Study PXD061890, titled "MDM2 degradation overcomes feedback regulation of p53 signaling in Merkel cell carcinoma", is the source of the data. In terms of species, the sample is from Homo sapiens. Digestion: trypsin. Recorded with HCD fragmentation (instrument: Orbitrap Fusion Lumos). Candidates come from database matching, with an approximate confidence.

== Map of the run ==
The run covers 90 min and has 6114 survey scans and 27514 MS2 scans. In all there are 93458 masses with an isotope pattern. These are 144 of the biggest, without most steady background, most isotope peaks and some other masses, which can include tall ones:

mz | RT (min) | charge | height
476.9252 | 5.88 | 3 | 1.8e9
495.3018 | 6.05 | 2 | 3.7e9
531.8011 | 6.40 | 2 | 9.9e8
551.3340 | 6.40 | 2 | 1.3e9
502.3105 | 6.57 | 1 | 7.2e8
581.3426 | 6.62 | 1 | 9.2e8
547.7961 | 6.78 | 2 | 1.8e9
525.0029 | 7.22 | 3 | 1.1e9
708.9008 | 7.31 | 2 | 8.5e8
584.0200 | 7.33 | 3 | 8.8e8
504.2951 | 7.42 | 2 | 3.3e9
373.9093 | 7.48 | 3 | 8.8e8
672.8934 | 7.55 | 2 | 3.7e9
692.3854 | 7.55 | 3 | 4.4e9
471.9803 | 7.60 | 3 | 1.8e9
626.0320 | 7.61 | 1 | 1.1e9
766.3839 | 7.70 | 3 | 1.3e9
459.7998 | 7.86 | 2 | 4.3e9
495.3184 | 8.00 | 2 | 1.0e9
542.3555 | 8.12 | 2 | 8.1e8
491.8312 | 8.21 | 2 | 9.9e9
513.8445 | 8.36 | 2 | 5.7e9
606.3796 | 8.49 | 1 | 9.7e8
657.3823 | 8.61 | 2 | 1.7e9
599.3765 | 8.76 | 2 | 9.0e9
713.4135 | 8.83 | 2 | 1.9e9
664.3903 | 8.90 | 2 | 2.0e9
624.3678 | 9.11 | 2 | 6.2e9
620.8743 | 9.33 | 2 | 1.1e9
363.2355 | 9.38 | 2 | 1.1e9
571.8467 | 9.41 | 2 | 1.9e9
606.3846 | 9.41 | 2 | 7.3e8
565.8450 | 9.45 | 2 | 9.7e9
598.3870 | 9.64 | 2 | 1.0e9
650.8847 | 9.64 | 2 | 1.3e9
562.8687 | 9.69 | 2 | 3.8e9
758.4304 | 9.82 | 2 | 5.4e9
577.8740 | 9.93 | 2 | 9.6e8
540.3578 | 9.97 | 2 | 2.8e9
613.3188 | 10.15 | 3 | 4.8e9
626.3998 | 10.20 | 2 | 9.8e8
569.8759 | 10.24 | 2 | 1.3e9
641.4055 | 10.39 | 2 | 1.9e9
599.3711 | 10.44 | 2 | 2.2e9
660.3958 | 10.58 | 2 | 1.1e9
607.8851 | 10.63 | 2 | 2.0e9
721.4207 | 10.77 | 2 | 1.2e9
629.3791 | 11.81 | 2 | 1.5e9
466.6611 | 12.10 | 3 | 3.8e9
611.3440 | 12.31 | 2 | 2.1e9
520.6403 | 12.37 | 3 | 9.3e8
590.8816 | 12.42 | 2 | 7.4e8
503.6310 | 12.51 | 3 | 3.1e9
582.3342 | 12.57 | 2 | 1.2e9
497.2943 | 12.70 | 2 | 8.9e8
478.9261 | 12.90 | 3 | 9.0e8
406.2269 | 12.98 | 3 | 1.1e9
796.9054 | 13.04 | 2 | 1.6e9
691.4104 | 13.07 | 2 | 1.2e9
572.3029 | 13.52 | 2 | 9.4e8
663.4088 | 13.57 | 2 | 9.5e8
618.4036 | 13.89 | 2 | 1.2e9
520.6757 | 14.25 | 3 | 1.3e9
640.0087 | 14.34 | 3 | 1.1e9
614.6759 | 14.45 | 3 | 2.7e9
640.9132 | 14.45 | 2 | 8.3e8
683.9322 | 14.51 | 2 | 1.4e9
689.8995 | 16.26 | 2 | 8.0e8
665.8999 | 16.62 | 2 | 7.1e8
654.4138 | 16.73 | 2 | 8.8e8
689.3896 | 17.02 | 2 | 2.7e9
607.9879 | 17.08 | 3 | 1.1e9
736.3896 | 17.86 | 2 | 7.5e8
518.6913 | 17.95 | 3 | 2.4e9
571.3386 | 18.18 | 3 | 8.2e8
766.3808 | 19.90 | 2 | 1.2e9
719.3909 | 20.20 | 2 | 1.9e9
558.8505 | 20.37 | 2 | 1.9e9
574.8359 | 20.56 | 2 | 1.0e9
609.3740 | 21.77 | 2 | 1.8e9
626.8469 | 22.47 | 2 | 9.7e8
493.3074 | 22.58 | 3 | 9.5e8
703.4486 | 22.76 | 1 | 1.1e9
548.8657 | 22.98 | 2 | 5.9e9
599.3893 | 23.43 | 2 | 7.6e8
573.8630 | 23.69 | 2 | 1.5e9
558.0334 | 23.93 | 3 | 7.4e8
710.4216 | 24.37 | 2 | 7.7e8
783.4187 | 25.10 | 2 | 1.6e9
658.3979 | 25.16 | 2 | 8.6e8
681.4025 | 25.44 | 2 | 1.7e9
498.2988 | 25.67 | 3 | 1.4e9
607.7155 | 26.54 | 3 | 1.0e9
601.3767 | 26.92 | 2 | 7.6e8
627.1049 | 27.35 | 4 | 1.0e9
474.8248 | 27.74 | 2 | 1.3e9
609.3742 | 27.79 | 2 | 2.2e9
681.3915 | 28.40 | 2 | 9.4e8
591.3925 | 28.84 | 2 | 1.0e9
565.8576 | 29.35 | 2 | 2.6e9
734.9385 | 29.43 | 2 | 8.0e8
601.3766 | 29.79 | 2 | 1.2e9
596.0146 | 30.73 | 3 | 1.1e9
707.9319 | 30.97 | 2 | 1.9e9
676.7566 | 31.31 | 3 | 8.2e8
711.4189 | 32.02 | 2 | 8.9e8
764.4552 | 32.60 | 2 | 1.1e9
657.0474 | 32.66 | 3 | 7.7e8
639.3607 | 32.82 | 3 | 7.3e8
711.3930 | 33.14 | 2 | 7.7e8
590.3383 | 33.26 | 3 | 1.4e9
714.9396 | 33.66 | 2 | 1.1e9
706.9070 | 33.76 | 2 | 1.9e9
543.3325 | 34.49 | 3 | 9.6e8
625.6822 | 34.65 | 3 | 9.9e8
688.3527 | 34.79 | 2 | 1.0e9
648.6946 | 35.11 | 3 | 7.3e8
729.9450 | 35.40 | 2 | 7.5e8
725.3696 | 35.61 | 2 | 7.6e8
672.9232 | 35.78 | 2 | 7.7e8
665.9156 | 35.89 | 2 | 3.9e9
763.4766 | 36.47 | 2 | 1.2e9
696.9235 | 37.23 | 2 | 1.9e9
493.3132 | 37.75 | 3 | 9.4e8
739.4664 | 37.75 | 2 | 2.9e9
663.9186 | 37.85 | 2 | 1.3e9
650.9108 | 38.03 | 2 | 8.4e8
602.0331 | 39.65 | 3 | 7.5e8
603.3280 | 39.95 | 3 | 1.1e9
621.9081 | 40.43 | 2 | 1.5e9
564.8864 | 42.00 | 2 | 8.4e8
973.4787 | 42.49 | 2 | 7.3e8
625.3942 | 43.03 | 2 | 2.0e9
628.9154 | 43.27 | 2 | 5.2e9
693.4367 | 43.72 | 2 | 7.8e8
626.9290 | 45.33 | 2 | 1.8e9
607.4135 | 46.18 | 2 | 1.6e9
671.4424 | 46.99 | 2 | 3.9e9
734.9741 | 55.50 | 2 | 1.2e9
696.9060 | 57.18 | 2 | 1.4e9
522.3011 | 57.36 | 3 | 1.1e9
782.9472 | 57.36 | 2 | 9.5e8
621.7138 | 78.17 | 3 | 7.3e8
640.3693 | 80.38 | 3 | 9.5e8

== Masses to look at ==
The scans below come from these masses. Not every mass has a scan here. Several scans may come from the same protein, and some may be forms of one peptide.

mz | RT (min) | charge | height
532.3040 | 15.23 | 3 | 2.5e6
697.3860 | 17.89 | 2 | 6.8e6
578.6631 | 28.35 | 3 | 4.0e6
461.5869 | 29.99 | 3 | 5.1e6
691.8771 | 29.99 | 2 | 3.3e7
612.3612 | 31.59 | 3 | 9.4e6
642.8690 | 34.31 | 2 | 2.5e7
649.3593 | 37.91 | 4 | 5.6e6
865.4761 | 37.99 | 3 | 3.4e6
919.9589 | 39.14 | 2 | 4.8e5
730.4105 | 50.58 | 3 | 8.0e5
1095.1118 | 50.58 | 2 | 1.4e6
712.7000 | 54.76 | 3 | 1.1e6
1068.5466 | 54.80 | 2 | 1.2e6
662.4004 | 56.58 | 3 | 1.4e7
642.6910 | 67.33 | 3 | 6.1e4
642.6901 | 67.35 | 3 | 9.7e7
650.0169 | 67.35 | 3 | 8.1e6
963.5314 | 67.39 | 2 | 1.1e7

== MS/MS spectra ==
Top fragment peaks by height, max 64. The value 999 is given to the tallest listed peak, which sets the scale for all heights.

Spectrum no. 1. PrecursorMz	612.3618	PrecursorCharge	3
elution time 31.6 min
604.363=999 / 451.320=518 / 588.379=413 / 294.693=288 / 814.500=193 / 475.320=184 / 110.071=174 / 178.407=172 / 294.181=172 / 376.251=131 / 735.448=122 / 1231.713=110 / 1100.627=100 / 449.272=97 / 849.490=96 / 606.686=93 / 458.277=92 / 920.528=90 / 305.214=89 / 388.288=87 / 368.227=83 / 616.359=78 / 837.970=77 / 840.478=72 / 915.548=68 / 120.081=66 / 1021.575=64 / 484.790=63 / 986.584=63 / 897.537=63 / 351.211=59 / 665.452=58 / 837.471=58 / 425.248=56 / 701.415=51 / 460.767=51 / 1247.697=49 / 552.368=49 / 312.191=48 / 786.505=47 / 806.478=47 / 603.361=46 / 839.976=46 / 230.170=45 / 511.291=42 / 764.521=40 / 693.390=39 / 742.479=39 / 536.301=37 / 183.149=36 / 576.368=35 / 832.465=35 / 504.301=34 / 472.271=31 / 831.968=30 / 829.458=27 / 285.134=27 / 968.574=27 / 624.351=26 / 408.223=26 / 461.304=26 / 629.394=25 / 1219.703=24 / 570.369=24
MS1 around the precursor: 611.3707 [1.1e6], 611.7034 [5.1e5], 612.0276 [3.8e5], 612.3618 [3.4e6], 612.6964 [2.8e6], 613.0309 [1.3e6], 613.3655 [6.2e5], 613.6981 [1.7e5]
Best hit: [+304.2071]-AVEPLTANFHK[+304.2071] (confidence 99%)
Peak labels:
m/z 110.071: imm H
m/z 120.081: imm F
m/z 285.134: internal-FH
m/z 294.181: internal-PLT-H2O
m/z 294.693: y2²⁺
m/z 305.214: tag ion
m/z 312.191: internal-PLT
m/z 368.227: y3²⁺
m/z 376.251: b1
m/z 425.248: y4²⁺
m/z 451.320: y1
m/z 460.767: y5²⁺
m/z 475.320: b2
m/z 511.291: y6²⁺
m/z 570.369: y2-H2O
m/z 576.368: a3
m/z 588.379: y2
m/z 604.363: b3
m/z 606.686: precursor-NH3³⁺
m/z 616.359: y8²⁺
m/z 701.415: b4
m/z 735.448: y3
m/z 786.505: a5
m/z 814.500: b5
m/z 832.465: y4-NH3
m/z 849.490: y4
m/z 897.537: b6-H2O
m/z 915.548: b6
m/z 920.528: y5
m/z 968.574: b7-H2O
m/z 986.584: b7
m/z 1021.575: y6
m/z 1100.627: b8
m/z 1219.703: a9
m/z 1231.713: y8
m/z 1247.697: b9

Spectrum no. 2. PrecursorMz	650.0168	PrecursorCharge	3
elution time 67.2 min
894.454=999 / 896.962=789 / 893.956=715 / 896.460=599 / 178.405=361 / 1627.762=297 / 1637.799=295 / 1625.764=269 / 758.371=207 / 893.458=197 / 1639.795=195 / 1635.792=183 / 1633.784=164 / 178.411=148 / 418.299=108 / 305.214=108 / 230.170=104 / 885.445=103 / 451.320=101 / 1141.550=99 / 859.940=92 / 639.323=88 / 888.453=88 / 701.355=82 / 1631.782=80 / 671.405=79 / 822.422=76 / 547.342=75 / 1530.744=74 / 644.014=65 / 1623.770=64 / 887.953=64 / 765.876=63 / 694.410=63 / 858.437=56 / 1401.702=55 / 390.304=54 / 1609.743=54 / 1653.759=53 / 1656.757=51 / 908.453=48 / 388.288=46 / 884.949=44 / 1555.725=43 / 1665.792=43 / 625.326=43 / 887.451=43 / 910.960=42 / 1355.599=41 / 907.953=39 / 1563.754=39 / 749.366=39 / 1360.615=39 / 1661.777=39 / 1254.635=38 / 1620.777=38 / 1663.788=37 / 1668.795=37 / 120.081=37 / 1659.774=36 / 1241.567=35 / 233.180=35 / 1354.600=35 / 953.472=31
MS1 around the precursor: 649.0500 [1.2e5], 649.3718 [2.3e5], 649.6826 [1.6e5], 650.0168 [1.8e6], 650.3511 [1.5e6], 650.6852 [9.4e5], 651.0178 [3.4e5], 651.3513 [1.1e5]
Best hit: [+304.2071]-IEFISTMEGYK[+304.2071] with a sodium ion in place of a proton (+21.982 Da) (unlocalised) (confidence 40%); alternatively other (confidence 60%)
Peak labels:
m/z 120.081: imm F
m/z 305.214: tag ion
m/z 390.304: a1
m/z 418.299: b1
m/z 451.320: y1
m/z 547.342: b2
m/z 644.014: precursor-H2O³⁺
m/z 671.405: y3
m/z 694.410: b3
m/z 701.355: y9²⁺
m/z 765.876: y10²⁺
m/z 822.422: y4
m/z 953.472: y5
m/z 1141.550: y7
m/z 1254.635: y8
m/z 1401.702: y9
m/z 1530.744: y10

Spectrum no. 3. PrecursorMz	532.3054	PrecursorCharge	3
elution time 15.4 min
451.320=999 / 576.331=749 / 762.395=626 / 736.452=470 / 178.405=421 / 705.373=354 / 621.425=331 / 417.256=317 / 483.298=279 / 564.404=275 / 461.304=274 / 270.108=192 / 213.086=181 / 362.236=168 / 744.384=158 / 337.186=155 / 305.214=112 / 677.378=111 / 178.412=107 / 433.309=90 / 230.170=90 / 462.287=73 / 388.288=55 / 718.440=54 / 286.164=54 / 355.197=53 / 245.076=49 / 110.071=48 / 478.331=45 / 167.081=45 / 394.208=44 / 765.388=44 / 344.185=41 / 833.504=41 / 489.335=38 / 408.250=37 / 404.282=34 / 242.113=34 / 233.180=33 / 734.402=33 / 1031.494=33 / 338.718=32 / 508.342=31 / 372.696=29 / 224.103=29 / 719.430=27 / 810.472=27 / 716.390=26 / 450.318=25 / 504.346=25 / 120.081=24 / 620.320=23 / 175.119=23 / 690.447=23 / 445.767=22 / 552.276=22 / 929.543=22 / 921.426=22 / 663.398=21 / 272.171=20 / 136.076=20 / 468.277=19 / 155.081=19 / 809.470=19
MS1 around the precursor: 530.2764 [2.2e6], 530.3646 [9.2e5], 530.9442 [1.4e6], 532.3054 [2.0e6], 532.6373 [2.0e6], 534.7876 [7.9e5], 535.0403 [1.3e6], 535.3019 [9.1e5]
Best hit: [+304.2071]-GVDEGPN[+0.9840]GLK[+304.2071] (confidence 99%)
Peak labels:
m/z 155.081: internal-GP
m/z 213.086: internal-PN[+0.9840]
m/z 245.076: internal-DE
m/z 270.108: internal-GPN[+0.9840]
m/z 305.214: tag ion
m/z 362.236: b1
m/z 417.256: y5²⁺
m/z 433.309: a2
m/z 445.767: y6²⁺
m/z 451.320: y1
m/z 461.304: b2
m/z 564.404: y2
m/z 576.331: b3
m/z 621.425: y3
m/z 677.378: a4
m/z 705.373: b4
m/z 718.440: y4-H2O
m/z 719.430: y4-NH3
m/z 734.402: a5
m/z 736.452: y4
m/z 744.384: b5-H2O
m/z 762.395: b5
m/z 833.504: y5
m/z 1031.494: b8

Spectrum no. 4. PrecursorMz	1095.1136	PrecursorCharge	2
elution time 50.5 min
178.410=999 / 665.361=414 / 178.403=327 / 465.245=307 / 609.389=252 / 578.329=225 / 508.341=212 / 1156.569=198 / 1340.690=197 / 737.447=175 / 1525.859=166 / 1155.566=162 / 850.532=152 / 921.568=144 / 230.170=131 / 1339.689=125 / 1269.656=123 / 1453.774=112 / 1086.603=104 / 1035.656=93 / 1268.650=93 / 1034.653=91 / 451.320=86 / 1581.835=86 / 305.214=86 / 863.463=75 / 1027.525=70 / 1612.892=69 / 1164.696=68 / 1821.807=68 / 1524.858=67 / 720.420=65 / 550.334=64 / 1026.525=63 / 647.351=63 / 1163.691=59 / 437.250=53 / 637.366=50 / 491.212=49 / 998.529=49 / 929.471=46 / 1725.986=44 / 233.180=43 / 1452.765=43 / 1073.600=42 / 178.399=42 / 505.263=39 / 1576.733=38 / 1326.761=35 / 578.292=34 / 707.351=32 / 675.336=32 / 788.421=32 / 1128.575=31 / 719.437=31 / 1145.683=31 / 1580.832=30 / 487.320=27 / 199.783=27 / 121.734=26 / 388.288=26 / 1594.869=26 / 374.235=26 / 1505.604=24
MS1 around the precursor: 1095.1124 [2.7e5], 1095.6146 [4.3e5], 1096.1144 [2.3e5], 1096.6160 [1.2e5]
Best hit: [+304.2071]-C[+57.0215]LSPTYELALQTGK[+304.2071] (confidence 99%)
Peak labels:
m/z 305.214: tag ion
m/z 437.250: a1
m/z 451.320: y1
m/z 465.245: b1
m/z 491.212: internal-PTYE
m/z 508.341: y2
m/z 550.334: a2
m/z 578.329: b2
m/z 609.389: y3
m/z 637.366: a3
m/z 647.351: b3-H2O
m/z 665.361: b3
m/z 675.336: internal-PTYELA
m/z 719.437: y4-H2O
m/z 720.420: y4-NH3
m/z 737.447: y4
m/z 850.532: y5
m/z 863.463: b5
m/z 921.568: y6
m/z 998.529: a6
m/z 1026.525: b6
m/z 1027.525: b6 iso1
m/z 1034.653: y7
m/z 1035.656: y7 iso1
m/z 1086.603: precursor-NH3²⁺
m/z 1145.683: y8-H2O
m/z 1155.566: b7
m/z 1156.569: b7 iso1
m/z 1163.691: y8
m/z 1164.696: y8 iso1
m/z 1268.650: b8
m/z 1269.656: b8 iso1
m/z 1326.761: y9
m/z 1339.689: b9
m/z 1340.690: b9 iso1
m/z 1452.765: b10
m/z 1524.858: y11
m/z 1580.832: b11
m/z 1594.869: y12-NH3

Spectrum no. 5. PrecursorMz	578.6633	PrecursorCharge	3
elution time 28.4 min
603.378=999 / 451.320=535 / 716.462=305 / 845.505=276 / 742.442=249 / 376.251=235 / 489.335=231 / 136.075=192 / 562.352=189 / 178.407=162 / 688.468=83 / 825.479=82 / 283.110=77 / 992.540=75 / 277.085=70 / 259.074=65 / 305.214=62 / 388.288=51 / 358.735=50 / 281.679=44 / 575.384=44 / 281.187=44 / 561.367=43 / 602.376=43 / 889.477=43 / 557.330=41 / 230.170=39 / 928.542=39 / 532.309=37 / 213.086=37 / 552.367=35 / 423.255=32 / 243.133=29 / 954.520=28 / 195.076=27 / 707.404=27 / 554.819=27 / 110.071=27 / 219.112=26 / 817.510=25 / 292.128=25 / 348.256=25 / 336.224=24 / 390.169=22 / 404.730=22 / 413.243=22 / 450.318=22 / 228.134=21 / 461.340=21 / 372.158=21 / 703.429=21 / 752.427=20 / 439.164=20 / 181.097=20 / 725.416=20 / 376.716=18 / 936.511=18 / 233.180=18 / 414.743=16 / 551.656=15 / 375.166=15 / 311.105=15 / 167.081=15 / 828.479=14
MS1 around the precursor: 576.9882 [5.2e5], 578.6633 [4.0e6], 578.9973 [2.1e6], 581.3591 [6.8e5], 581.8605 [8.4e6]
Best hit: [+304.2071]-AINIEM[+15.9949]YQK[+304.2071] (confidence 99%)
Peak labels:
m/z 136.075: imm Y
m/z 228.134: internal-IN
m/z 243.133: internal-IE
m/z 259.074: internal-EM[+15.9949]-H2O
m/z 277.085: internal-EM[+15.9949]
m/z 281.679: y2-NH3²⁺
m/z 283.110: internal-M[+15.9949]Y-CO
m/z 292.128: internal-YQ
m/z 305.214: tag ion
m/z 311.105: internal-M[+15.9949]Y
m/z 348.256: a1
m/z 372.158: internal-IEM[+15.9949]-H2O
m/z 376.251: b1
m/z 390.169: internal-IEM[+15.9949]
m/z 439.164: internal-M[+15.9949]YQ
m/z 451.320: y1
m/z 461.340: a2
m/z 489.335: b2
m/z 557.330: precursor-CH4SO³⁺
m/z 561.367: y2-H2O
m/z 562.352: y2-NH3
m/z 575.384: a3
m/z 603.378: b3
m/z 688.468: a4
m/z 716.462: b4
m/z 725.416: y3-NH3
m/z 742.442: y3
m/z 817.510: a5
m/z 825.479: y4-CH4SO
m/z 828.479: b5-NH3
m/z 845.505: b5
m/z 889.477: y4
m/z 928.542: b6-CH4SO
m/z 954.520: y5-CH4SO
m/z 992.540: b6

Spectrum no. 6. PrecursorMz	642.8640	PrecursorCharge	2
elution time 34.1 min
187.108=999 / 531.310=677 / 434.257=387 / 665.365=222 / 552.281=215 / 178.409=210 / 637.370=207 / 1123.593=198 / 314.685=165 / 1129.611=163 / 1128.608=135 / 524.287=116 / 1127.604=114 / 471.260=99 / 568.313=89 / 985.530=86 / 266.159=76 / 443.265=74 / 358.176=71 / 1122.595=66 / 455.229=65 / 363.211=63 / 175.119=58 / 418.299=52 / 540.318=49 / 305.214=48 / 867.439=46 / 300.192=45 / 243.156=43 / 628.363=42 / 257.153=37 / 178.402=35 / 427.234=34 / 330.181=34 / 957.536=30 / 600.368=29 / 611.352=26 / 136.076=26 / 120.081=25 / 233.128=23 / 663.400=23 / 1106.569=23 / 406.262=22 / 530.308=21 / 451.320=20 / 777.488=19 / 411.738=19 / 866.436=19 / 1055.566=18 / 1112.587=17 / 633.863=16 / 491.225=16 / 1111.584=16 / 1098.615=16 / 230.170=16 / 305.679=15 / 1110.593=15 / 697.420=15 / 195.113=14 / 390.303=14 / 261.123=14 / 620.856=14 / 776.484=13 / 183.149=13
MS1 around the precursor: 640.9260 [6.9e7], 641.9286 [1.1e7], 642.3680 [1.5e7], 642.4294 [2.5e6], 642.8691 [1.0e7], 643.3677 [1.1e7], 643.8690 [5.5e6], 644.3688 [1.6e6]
Best hit: [+304.2071]-EPPPPYLPA (confidence 95%)
Peak labels:
m/z 136.076: imm Y
m/z 187.108: y2
m/z 195.113: internal-PP
m/z 233.128: internal-PY-CO
m/z 261.123: internal-PY
m/z 300.192: y3
m/z 305.214: tag ion
m/z 358.176: internal-PPY
m/z 406.262: a1
m/z 434.257: b1
m/z 455.229: internal-PPPY
m/z 471.260: internal-PPYL
m/z 531.310: b2
m/z 552.281: internal-PPPPY
m/z 568.313: internal-PPPYL
m/z 600.368: a3
m/z 628.363: b3
m/z 665.365: internal-PPPPYL
m/z 957.536: a6
m/z 985.530: b6
m/z 1098.615: b7

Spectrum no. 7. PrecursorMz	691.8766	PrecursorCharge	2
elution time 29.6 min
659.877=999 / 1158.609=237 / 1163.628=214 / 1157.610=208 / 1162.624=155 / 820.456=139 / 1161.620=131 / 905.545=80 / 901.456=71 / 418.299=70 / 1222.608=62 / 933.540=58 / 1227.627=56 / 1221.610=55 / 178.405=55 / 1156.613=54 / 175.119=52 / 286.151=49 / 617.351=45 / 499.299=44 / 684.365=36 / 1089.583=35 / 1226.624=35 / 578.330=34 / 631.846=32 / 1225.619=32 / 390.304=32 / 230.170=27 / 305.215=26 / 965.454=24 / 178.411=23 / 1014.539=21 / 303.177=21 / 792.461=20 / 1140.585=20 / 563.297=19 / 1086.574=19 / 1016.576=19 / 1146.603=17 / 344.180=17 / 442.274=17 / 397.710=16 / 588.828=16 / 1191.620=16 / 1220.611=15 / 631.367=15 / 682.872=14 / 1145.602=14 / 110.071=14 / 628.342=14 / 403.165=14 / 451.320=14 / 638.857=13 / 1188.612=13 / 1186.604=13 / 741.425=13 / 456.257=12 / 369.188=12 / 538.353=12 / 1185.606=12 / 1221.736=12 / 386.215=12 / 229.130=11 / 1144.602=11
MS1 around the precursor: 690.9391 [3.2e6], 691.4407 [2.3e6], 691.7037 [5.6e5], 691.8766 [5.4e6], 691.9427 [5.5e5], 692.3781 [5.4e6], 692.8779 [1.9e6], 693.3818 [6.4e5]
Best hit: [+304.2071]-IC[+57.0215]LEIM[+15.9949]QR (confidence 90%)
Peak labels:
m/z 175.119: y1
m/z 286.151: y2-NH3
m/z 303.177: y2
m/z 305.215: tag ion
m/z 386.215: y3-CH4SO
m/z 390.304: a1
m/z 418.299: b1
m/z 499.299: y4-CH4SO
m/z 563.297: y4
m/z 578.330: b2
m/z 628.342: y5-CH4SO
m/z 659.877: precursor-CH4SO²⁺
m/z 682.872: precursor-H2O²⁺
m/z 741.425: y6-CH4SO
m/z 792.461: a4
m/z 820.456: b4
m/z 901.456: y7-CH4SO
m/z 905.545: a5
m/z 933.540: b5
m/z 965.454: y7
m/z 1016.576: b6-CH4SO

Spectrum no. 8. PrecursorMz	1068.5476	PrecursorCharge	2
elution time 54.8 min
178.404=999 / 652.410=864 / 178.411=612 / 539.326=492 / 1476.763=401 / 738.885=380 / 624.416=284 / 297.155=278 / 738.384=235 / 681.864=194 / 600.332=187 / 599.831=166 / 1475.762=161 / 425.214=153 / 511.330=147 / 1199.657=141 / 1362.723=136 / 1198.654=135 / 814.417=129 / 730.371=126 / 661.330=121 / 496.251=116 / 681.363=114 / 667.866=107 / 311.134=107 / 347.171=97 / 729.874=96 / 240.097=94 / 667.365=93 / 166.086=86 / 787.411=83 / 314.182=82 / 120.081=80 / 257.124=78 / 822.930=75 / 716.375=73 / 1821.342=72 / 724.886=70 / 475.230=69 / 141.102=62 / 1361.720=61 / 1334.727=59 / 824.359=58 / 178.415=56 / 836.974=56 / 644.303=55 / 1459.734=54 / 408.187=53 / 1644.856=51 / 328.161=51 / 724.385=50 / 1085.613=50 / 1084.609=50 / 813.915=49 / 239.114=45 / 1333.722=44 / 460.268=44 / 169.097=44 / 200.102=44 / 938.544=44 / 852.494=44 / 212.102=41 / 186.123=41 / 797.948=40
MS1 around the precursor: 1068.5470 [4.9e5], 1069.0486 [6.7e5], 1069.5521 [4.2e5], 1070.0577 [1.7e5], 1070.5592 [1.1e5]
Best hit: [+304.2071]-PHLPSTFNYNPAQQAF (confidence 85%); alternatively other (confidence 15%)
Peak labels:
m/z 120.081: imm F
m/z 166.086: y1
m/z 297.155: internal-PAQ
m/z 328.161: internal-AQQ
m/z 347.171: y3-H2O
m/z 425.214: internal-PAQQ
m/z 475.230: y4-H2O
m/z 496.251: internal-PAQQA
m/z 511.330: a2
m/z 539.326: b2
m/z 599.831: b8²⁺
m/z 600.332: b8²⁺ iso1
m/z 624.416: a3
m/z 644.303: y6-NH3
m/z 652.410: b3
m/z 661.330: y6
m/z 681.363: b9²⁺
m/z 729.874: b10-NH3²⁺
m/z 730.371: b10-NH3²⁺ iso1
m/z 738.384: b10²⁺
m/z 738.885: b10²⁺ iso1
m/z 813.915: b12-NH3²⁺
m/z 1084.609: b7
m/z 1085.613: b7 iso1
m/z 1198.654: b8
m/z 1199.657: b8 iso1
m/z 1333.722: a9
m/z 1334.727: a9 iso1
m/z 1361.720: b9
m/z 1475.762: b10

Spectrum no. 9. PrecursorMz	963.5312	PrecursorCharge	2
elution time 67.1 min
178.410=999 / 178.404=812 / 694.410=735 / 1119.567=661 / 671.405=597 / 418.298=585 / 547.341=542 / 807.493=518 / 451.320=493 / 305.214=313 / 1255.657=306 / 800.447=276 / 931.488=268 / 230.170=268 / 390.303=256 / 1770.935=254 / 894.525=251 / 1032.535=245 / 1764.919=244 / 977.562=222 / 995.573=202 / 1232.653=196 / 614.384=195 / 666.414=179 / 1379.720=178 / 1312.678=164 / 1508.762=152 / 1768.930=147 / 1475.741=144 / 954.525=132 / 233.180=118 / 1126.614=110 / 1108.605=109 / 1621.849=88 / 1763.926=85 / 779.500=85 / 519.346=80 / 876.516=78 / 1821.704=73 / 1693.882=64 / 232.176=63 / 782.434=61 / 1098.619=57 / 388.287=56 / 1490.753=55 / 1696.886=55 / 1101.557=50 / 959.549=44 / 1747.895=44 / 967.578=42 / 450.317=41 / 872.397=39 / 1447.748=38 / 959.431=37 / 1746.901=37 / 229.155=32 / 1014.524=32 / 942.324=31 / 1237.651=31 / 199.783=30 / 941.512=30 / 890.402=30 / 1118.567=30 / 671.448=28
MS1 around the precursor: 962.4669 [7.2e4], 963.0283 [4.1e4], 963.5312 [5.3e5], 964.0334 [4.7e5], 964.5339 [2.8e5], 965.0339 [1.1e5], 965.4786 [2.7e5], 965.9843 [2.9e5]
Best hit: [+304.2071]-IEFISTMEGYK[+304.2071] (confidence 99%)
Peak labels:
m/z 305.214: tag ion
m/z 390.303: a1
m/z 418.298: b1
m/z 451.320: y1
m/z 519.346: a2
m/z 547.341: b2
m/z 614.384: y2
m/z 666.414: a3
m/z 671.405: y3
m/z 694.410: b3
m/z 779.500: a4
m/z 782.434: y4-H2O
m/z 800.447: y4
m/z 807.493: b4
m/z 876.516: b5-H2O
m/z 894.525: b5
m/z 931.488: y5
m/z 954.525: precursor-H2O²⁺
m/z 967.578: a6
m/z 977.562: b6-H2O
m/z 995.573: b6
m/z 1014.524: y6-H2O
m/z 1032.535: y6
m/z 1098.619: a7
m/z 1101.557: y7-H2O
m/z 1108.605: b7-H2O
m/z 1119.567: y7
m/z 1126.614: b7
m/z 1232.653: y8
m/z 1237.651: b8-H2O
m/z 1255.657: b8
m/z 1312.678: b9
m/z 1379.720: y9
m/z 1447.748: a10
m/z 1475.741: b10
m/z 1490.753: y10-H2O
m/z 1508.762: y10

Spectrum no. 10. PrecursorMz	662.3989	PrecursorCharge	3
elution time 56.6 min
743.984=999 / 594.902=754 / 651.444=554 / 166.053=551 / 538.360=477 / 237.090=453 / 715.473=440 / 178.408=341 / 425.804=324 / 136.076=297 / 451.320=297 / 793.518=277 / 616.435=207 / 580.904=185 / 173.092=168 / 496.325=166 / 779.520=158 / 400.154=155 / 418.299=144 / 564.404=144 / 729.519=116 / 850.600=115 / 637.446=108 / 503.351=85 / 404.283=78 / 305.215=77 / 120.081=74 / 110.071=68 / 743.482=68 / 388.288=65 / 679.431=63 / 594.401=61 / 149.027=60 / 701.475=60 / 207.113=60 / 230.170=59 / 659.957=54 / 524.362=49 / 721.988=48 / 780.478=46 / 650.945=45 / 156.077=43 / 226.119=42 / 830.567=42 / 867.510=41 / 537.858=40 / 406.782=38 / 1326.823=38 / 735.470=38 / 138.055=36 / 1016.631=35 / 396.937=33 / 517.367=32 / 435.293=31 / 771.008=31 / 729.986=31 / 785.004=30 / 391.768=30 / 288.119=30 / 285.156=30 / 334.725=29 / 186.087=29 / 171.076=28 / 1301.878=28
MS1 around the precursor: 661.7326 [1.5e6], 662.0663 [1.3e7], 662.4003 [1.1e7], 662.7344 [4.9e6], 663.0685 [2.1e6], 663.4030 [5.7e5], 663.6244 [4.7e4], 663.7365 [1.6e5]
Best hit: [+304.2071]-LK[+304.2071]PQLLQGVYAM[+15.9949] (confidence 99%)
Peak labels:
m/z 136.076: imm Y
m/z 166.053: y1
m/z 173.092: y2-CH4SO
m/z 186.087: internal-QG
m/z 226.119: internal-PQ
m/z 237.090: y2
m/z 285.156: internal-QGV
m/z 305.215: tag ion
m/z 400.154: y3
m/z 418.299: b1
m/z 425.804: b2²⁺
m/z 538.360: b4²⁺
m/z 594.902: b5²⁺
m/z 651.444: b6²⁺
m/z 715.473: b7²⁺
m/z 735.470: b8-NH3²⁺
m/z 743.984: b8²⁺
m/z 785.004: b9-NH3²⁺
m/z 793.518: b9²⁺
m/z 850.600: b2
m/z 1301.878: b6

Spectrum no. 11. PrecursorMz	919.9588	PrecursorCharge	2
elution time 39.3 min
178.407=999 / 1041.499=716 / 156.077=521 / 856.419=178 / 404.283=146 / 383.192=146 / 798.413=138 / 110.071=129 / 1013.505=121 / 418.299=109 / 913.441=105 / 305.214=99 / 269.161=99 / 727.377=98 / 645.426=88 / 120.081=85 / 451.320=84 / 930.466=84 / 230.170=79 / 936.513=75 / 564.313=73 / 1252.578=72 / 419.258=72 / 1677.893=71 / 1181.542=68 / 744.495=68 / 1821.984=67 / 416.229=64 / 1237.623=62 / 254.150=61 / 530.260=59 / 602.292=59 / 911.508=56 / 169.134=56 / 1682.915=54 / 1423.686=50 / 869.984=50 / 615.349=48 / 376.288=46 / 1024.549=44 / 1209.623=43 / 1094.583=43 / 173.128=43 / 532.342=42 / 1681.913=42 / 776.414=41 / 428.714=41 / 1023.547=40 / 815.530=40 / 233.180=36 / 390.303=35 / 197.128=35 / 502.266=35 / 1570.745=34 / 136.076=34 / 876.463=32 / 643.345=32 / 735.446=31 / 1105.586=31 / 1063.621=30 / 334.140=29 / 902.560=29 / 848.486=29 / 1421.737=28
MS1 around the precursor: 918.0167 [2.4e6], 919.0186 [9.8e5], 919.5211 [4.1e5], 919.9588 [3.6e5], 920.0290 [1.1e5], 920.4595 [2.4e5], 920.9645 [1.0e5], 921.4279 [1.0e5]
Best hit: [+304.2071]-VC[+57.0215]YEGQPVGEFIH (confidence 99%)
Peak labels:
m/z 110.071: imm H
m/z 120.081: imm F
m/z 136.076: imm Y
m/z 156.077: y1
m/z 169.134: internal-PV-CO
m/z 197.128: internal-PV
m/z 254.150: internal-PVG
m/z 269.161: y2
m/z 305.214: tag ion
m/z 334.140: internal-GEF
m/z 376.288: a1
m/z 383.192: internal-PVGE
m/z 404.283: b1
m/z 416.229: y3
m/z 530.260: internal-PVGEF
m/z 564.313: b2
m/z 602.292: y5
m/z 643.345: internal-PVGEFI
m/z 727.377: b3
m/z 798.413: y7
m/z 856.419: b4
m/z 913.441: b5
m/z 1013.505: a6
m/z 1041.499: b6
m/z 1209.623: a8
m/z 1237.623: b8
m/z 1423.686: b10
m/z 1570.745: b11

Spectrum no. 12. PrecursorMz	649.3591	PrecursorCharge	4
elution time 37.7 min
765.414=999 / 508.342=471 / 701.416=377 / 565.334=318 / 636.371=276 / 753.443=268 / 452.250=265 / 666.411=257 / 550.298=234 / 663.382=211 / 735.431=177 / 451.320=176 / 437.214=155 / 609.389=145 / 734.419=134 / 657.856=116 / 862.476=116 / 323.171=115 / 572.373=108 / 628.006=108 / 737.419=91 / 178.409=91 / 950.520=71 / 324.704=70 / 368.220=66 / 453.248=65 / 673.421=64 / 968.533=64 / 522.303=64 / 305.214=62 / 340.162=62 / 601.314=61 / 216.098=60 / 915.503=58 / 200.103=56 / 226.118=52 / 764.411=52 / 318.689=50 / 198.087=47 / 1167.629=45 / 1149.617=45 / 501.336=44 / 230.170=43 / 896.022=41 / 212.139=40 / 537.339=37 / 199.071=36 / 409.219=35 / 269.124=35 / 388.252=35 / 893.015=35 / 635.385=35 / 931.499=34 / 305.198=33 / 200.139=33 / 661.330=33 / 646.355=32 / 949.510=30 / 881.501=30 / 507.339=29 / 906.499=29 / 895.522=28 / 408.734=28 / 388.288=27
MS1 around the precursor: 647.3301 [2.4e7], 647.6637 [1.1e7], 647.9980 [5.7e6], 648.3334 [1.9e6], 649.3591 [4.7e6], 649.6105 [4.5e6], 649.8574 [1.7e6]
Best hit: [+304.2071]-M[+15.9949]LAEPPQNLIAQSQSGTGK[+304.2071] (confidence 99%)
Peak labels:
m/z 198.087: internal-QS-H2O
m/z 200.103: internal-AQ
m/z 216.098: internal-QS
m/z 226.118: internal-PQ
m/z 305.198: y3²⁺
m/z 305.214: tag ion
m/z 323.171: internal-PPQ
m/z 324.704: y4-H2O²⁺
m/z 340.162: internal-PQN
m/z 368.220: y5-H2O²⁺
m/z 437.214: internal-PPQN
m/z 451.320: y1
m/z 452.250: b1
m/z 453.248: internal-PQNL
m/z 501.336: b2-CH4SO
m/z 508.342: y2
m/z 537.339: a2
m/z 550.298: internal-PPQNL
m/z 565.334: b2
m/z 572.373: b3-CH4SO
m/z 609.389: y3
m/z 636.371: b3
m/z 663.382: internal-PPQNLI
m/z 666.411: y4
m/z 701.416: b4-CH4SO
m/z 735.431: y5-H2O
m/z 737.419: a4
m/z 753.443: y5
m/z 765.414: b4
m/z 881.501: y6
m/z 895.522: b6-CH4SO
m/z 906.499: y15-H2O²⁺
m/z 915.503: y15²⁺
m/z 950.520: y7-H2O
m/z 968.533: y7
m/z 1149.617: y9-H2O
m/z 1167.629: y9

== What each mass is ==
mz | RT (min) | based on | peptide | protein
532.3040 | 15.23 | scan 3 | [+304.2071]-GVDEGPN[+0.9840]GLK[+304.2071] | GPD1
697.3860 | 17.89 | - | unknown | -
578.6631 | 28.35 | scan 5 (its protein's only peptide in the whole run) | [+304.2071]-AINIEM[+15.9949]YQK[+304.2071] | RUFY2 (rests on one peptide)
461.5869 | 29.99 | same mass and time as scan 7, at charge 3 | [+304.2071]-IC[+57.0215]LEIM[+15.9949]QR | HDLBP
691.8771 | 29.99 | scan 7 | [+304.2071]-IC[+57.0215]LEIM[+15.9949]QR | HDLBP
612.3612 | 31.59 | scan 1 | [+304.2071]-AVEPLTANFHK[+304.2071] | GGH
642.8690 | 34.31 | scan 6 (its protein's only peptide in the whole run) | [+304.2071]-EPPPPYLPA | LAPTM4A (rests on one peptide)
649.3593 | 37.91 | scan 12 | [+304.2071]-M[+15.9949]LAEPPQNLIAQSQSGTGK[+304.2071] | DDX19A (or a close relative)
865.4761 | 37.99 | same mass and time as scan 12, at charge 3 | [+304.2071]-M[+15.9949]LAEPPQNLIAQSQSGTGK[+304.2071] | DDX19A (or a close relative)
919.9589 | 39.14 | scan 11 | [+304.2071]-VC[+57.0215]YEGQPVGEFIH | GPD1
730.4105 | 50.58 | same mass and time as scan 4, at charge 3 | [+304.2071]-C[+57.0215]LSPTYELALQTGK[+304.2071] | DDX19A (or a close relative)
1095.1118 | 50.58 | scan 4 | [+304.2071]-C[+57.0215]LSPTYELALQTGK[+304.2071] | DDX19A (or a close relative)
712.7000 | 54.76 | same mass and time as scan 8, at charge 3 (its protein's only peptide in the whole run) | [+304.2071]-PHLPSTFNYNPAQQAF | CNOT2 (rests on one peptide)
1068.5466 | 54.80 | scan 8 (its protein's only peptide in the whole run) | [+304.2071]-PHLPSTFNYNPAQQAF | CNOT2 (rests on one peptide)
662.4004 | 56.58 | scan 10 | [+304.2071]-LK[+304.2071]PQLLQGVYAM[+15.9949] | DDX19A (or a close relative)
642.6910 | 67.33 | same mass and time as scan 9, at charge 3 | [+304.2071]-IEFISTMEGYK[+304.2071] | GGH
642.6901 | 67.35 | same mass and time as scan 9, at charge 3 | [+304.2071]-IEFISTMEGYK[+304.2071] | GGH
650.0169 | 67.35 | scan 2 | [+304.2071]-IEFISTMEGYK[+304.2071] with a sodium ion in place of a proton (+21.982 Da) (unlocalised) (only a guess) | GGH, if the peptide is right
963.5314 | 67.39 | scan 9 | [+304.2071]-IEFISTMEGYK[+304.2071] | GGH

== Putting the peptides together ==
- Scans 1 and 9: 2 peptides of Gamma-glutamyl hydrolase (GGH, Q92820). These scans cover residues 186-196 and 225-235 of its 318 residues. Scan 2 may belong here too.
- Scans 3 and 11: 2 peptides of Glycerol-3-phosphate dehydrogenase [NAD(+)], cytoplasmic (GPD1, P21695). These scans cover residues 121-130 and 328-340 of its 349 residues.
- Scans 4, 10 and 12: 3 peptides of ATP-dependent RNA helicase DDX19A (DDX19A, Q9NUU7). These scans cover residues 98-109, 125-143 and 166-179 of its 478 residues. Each could also come from a close relative.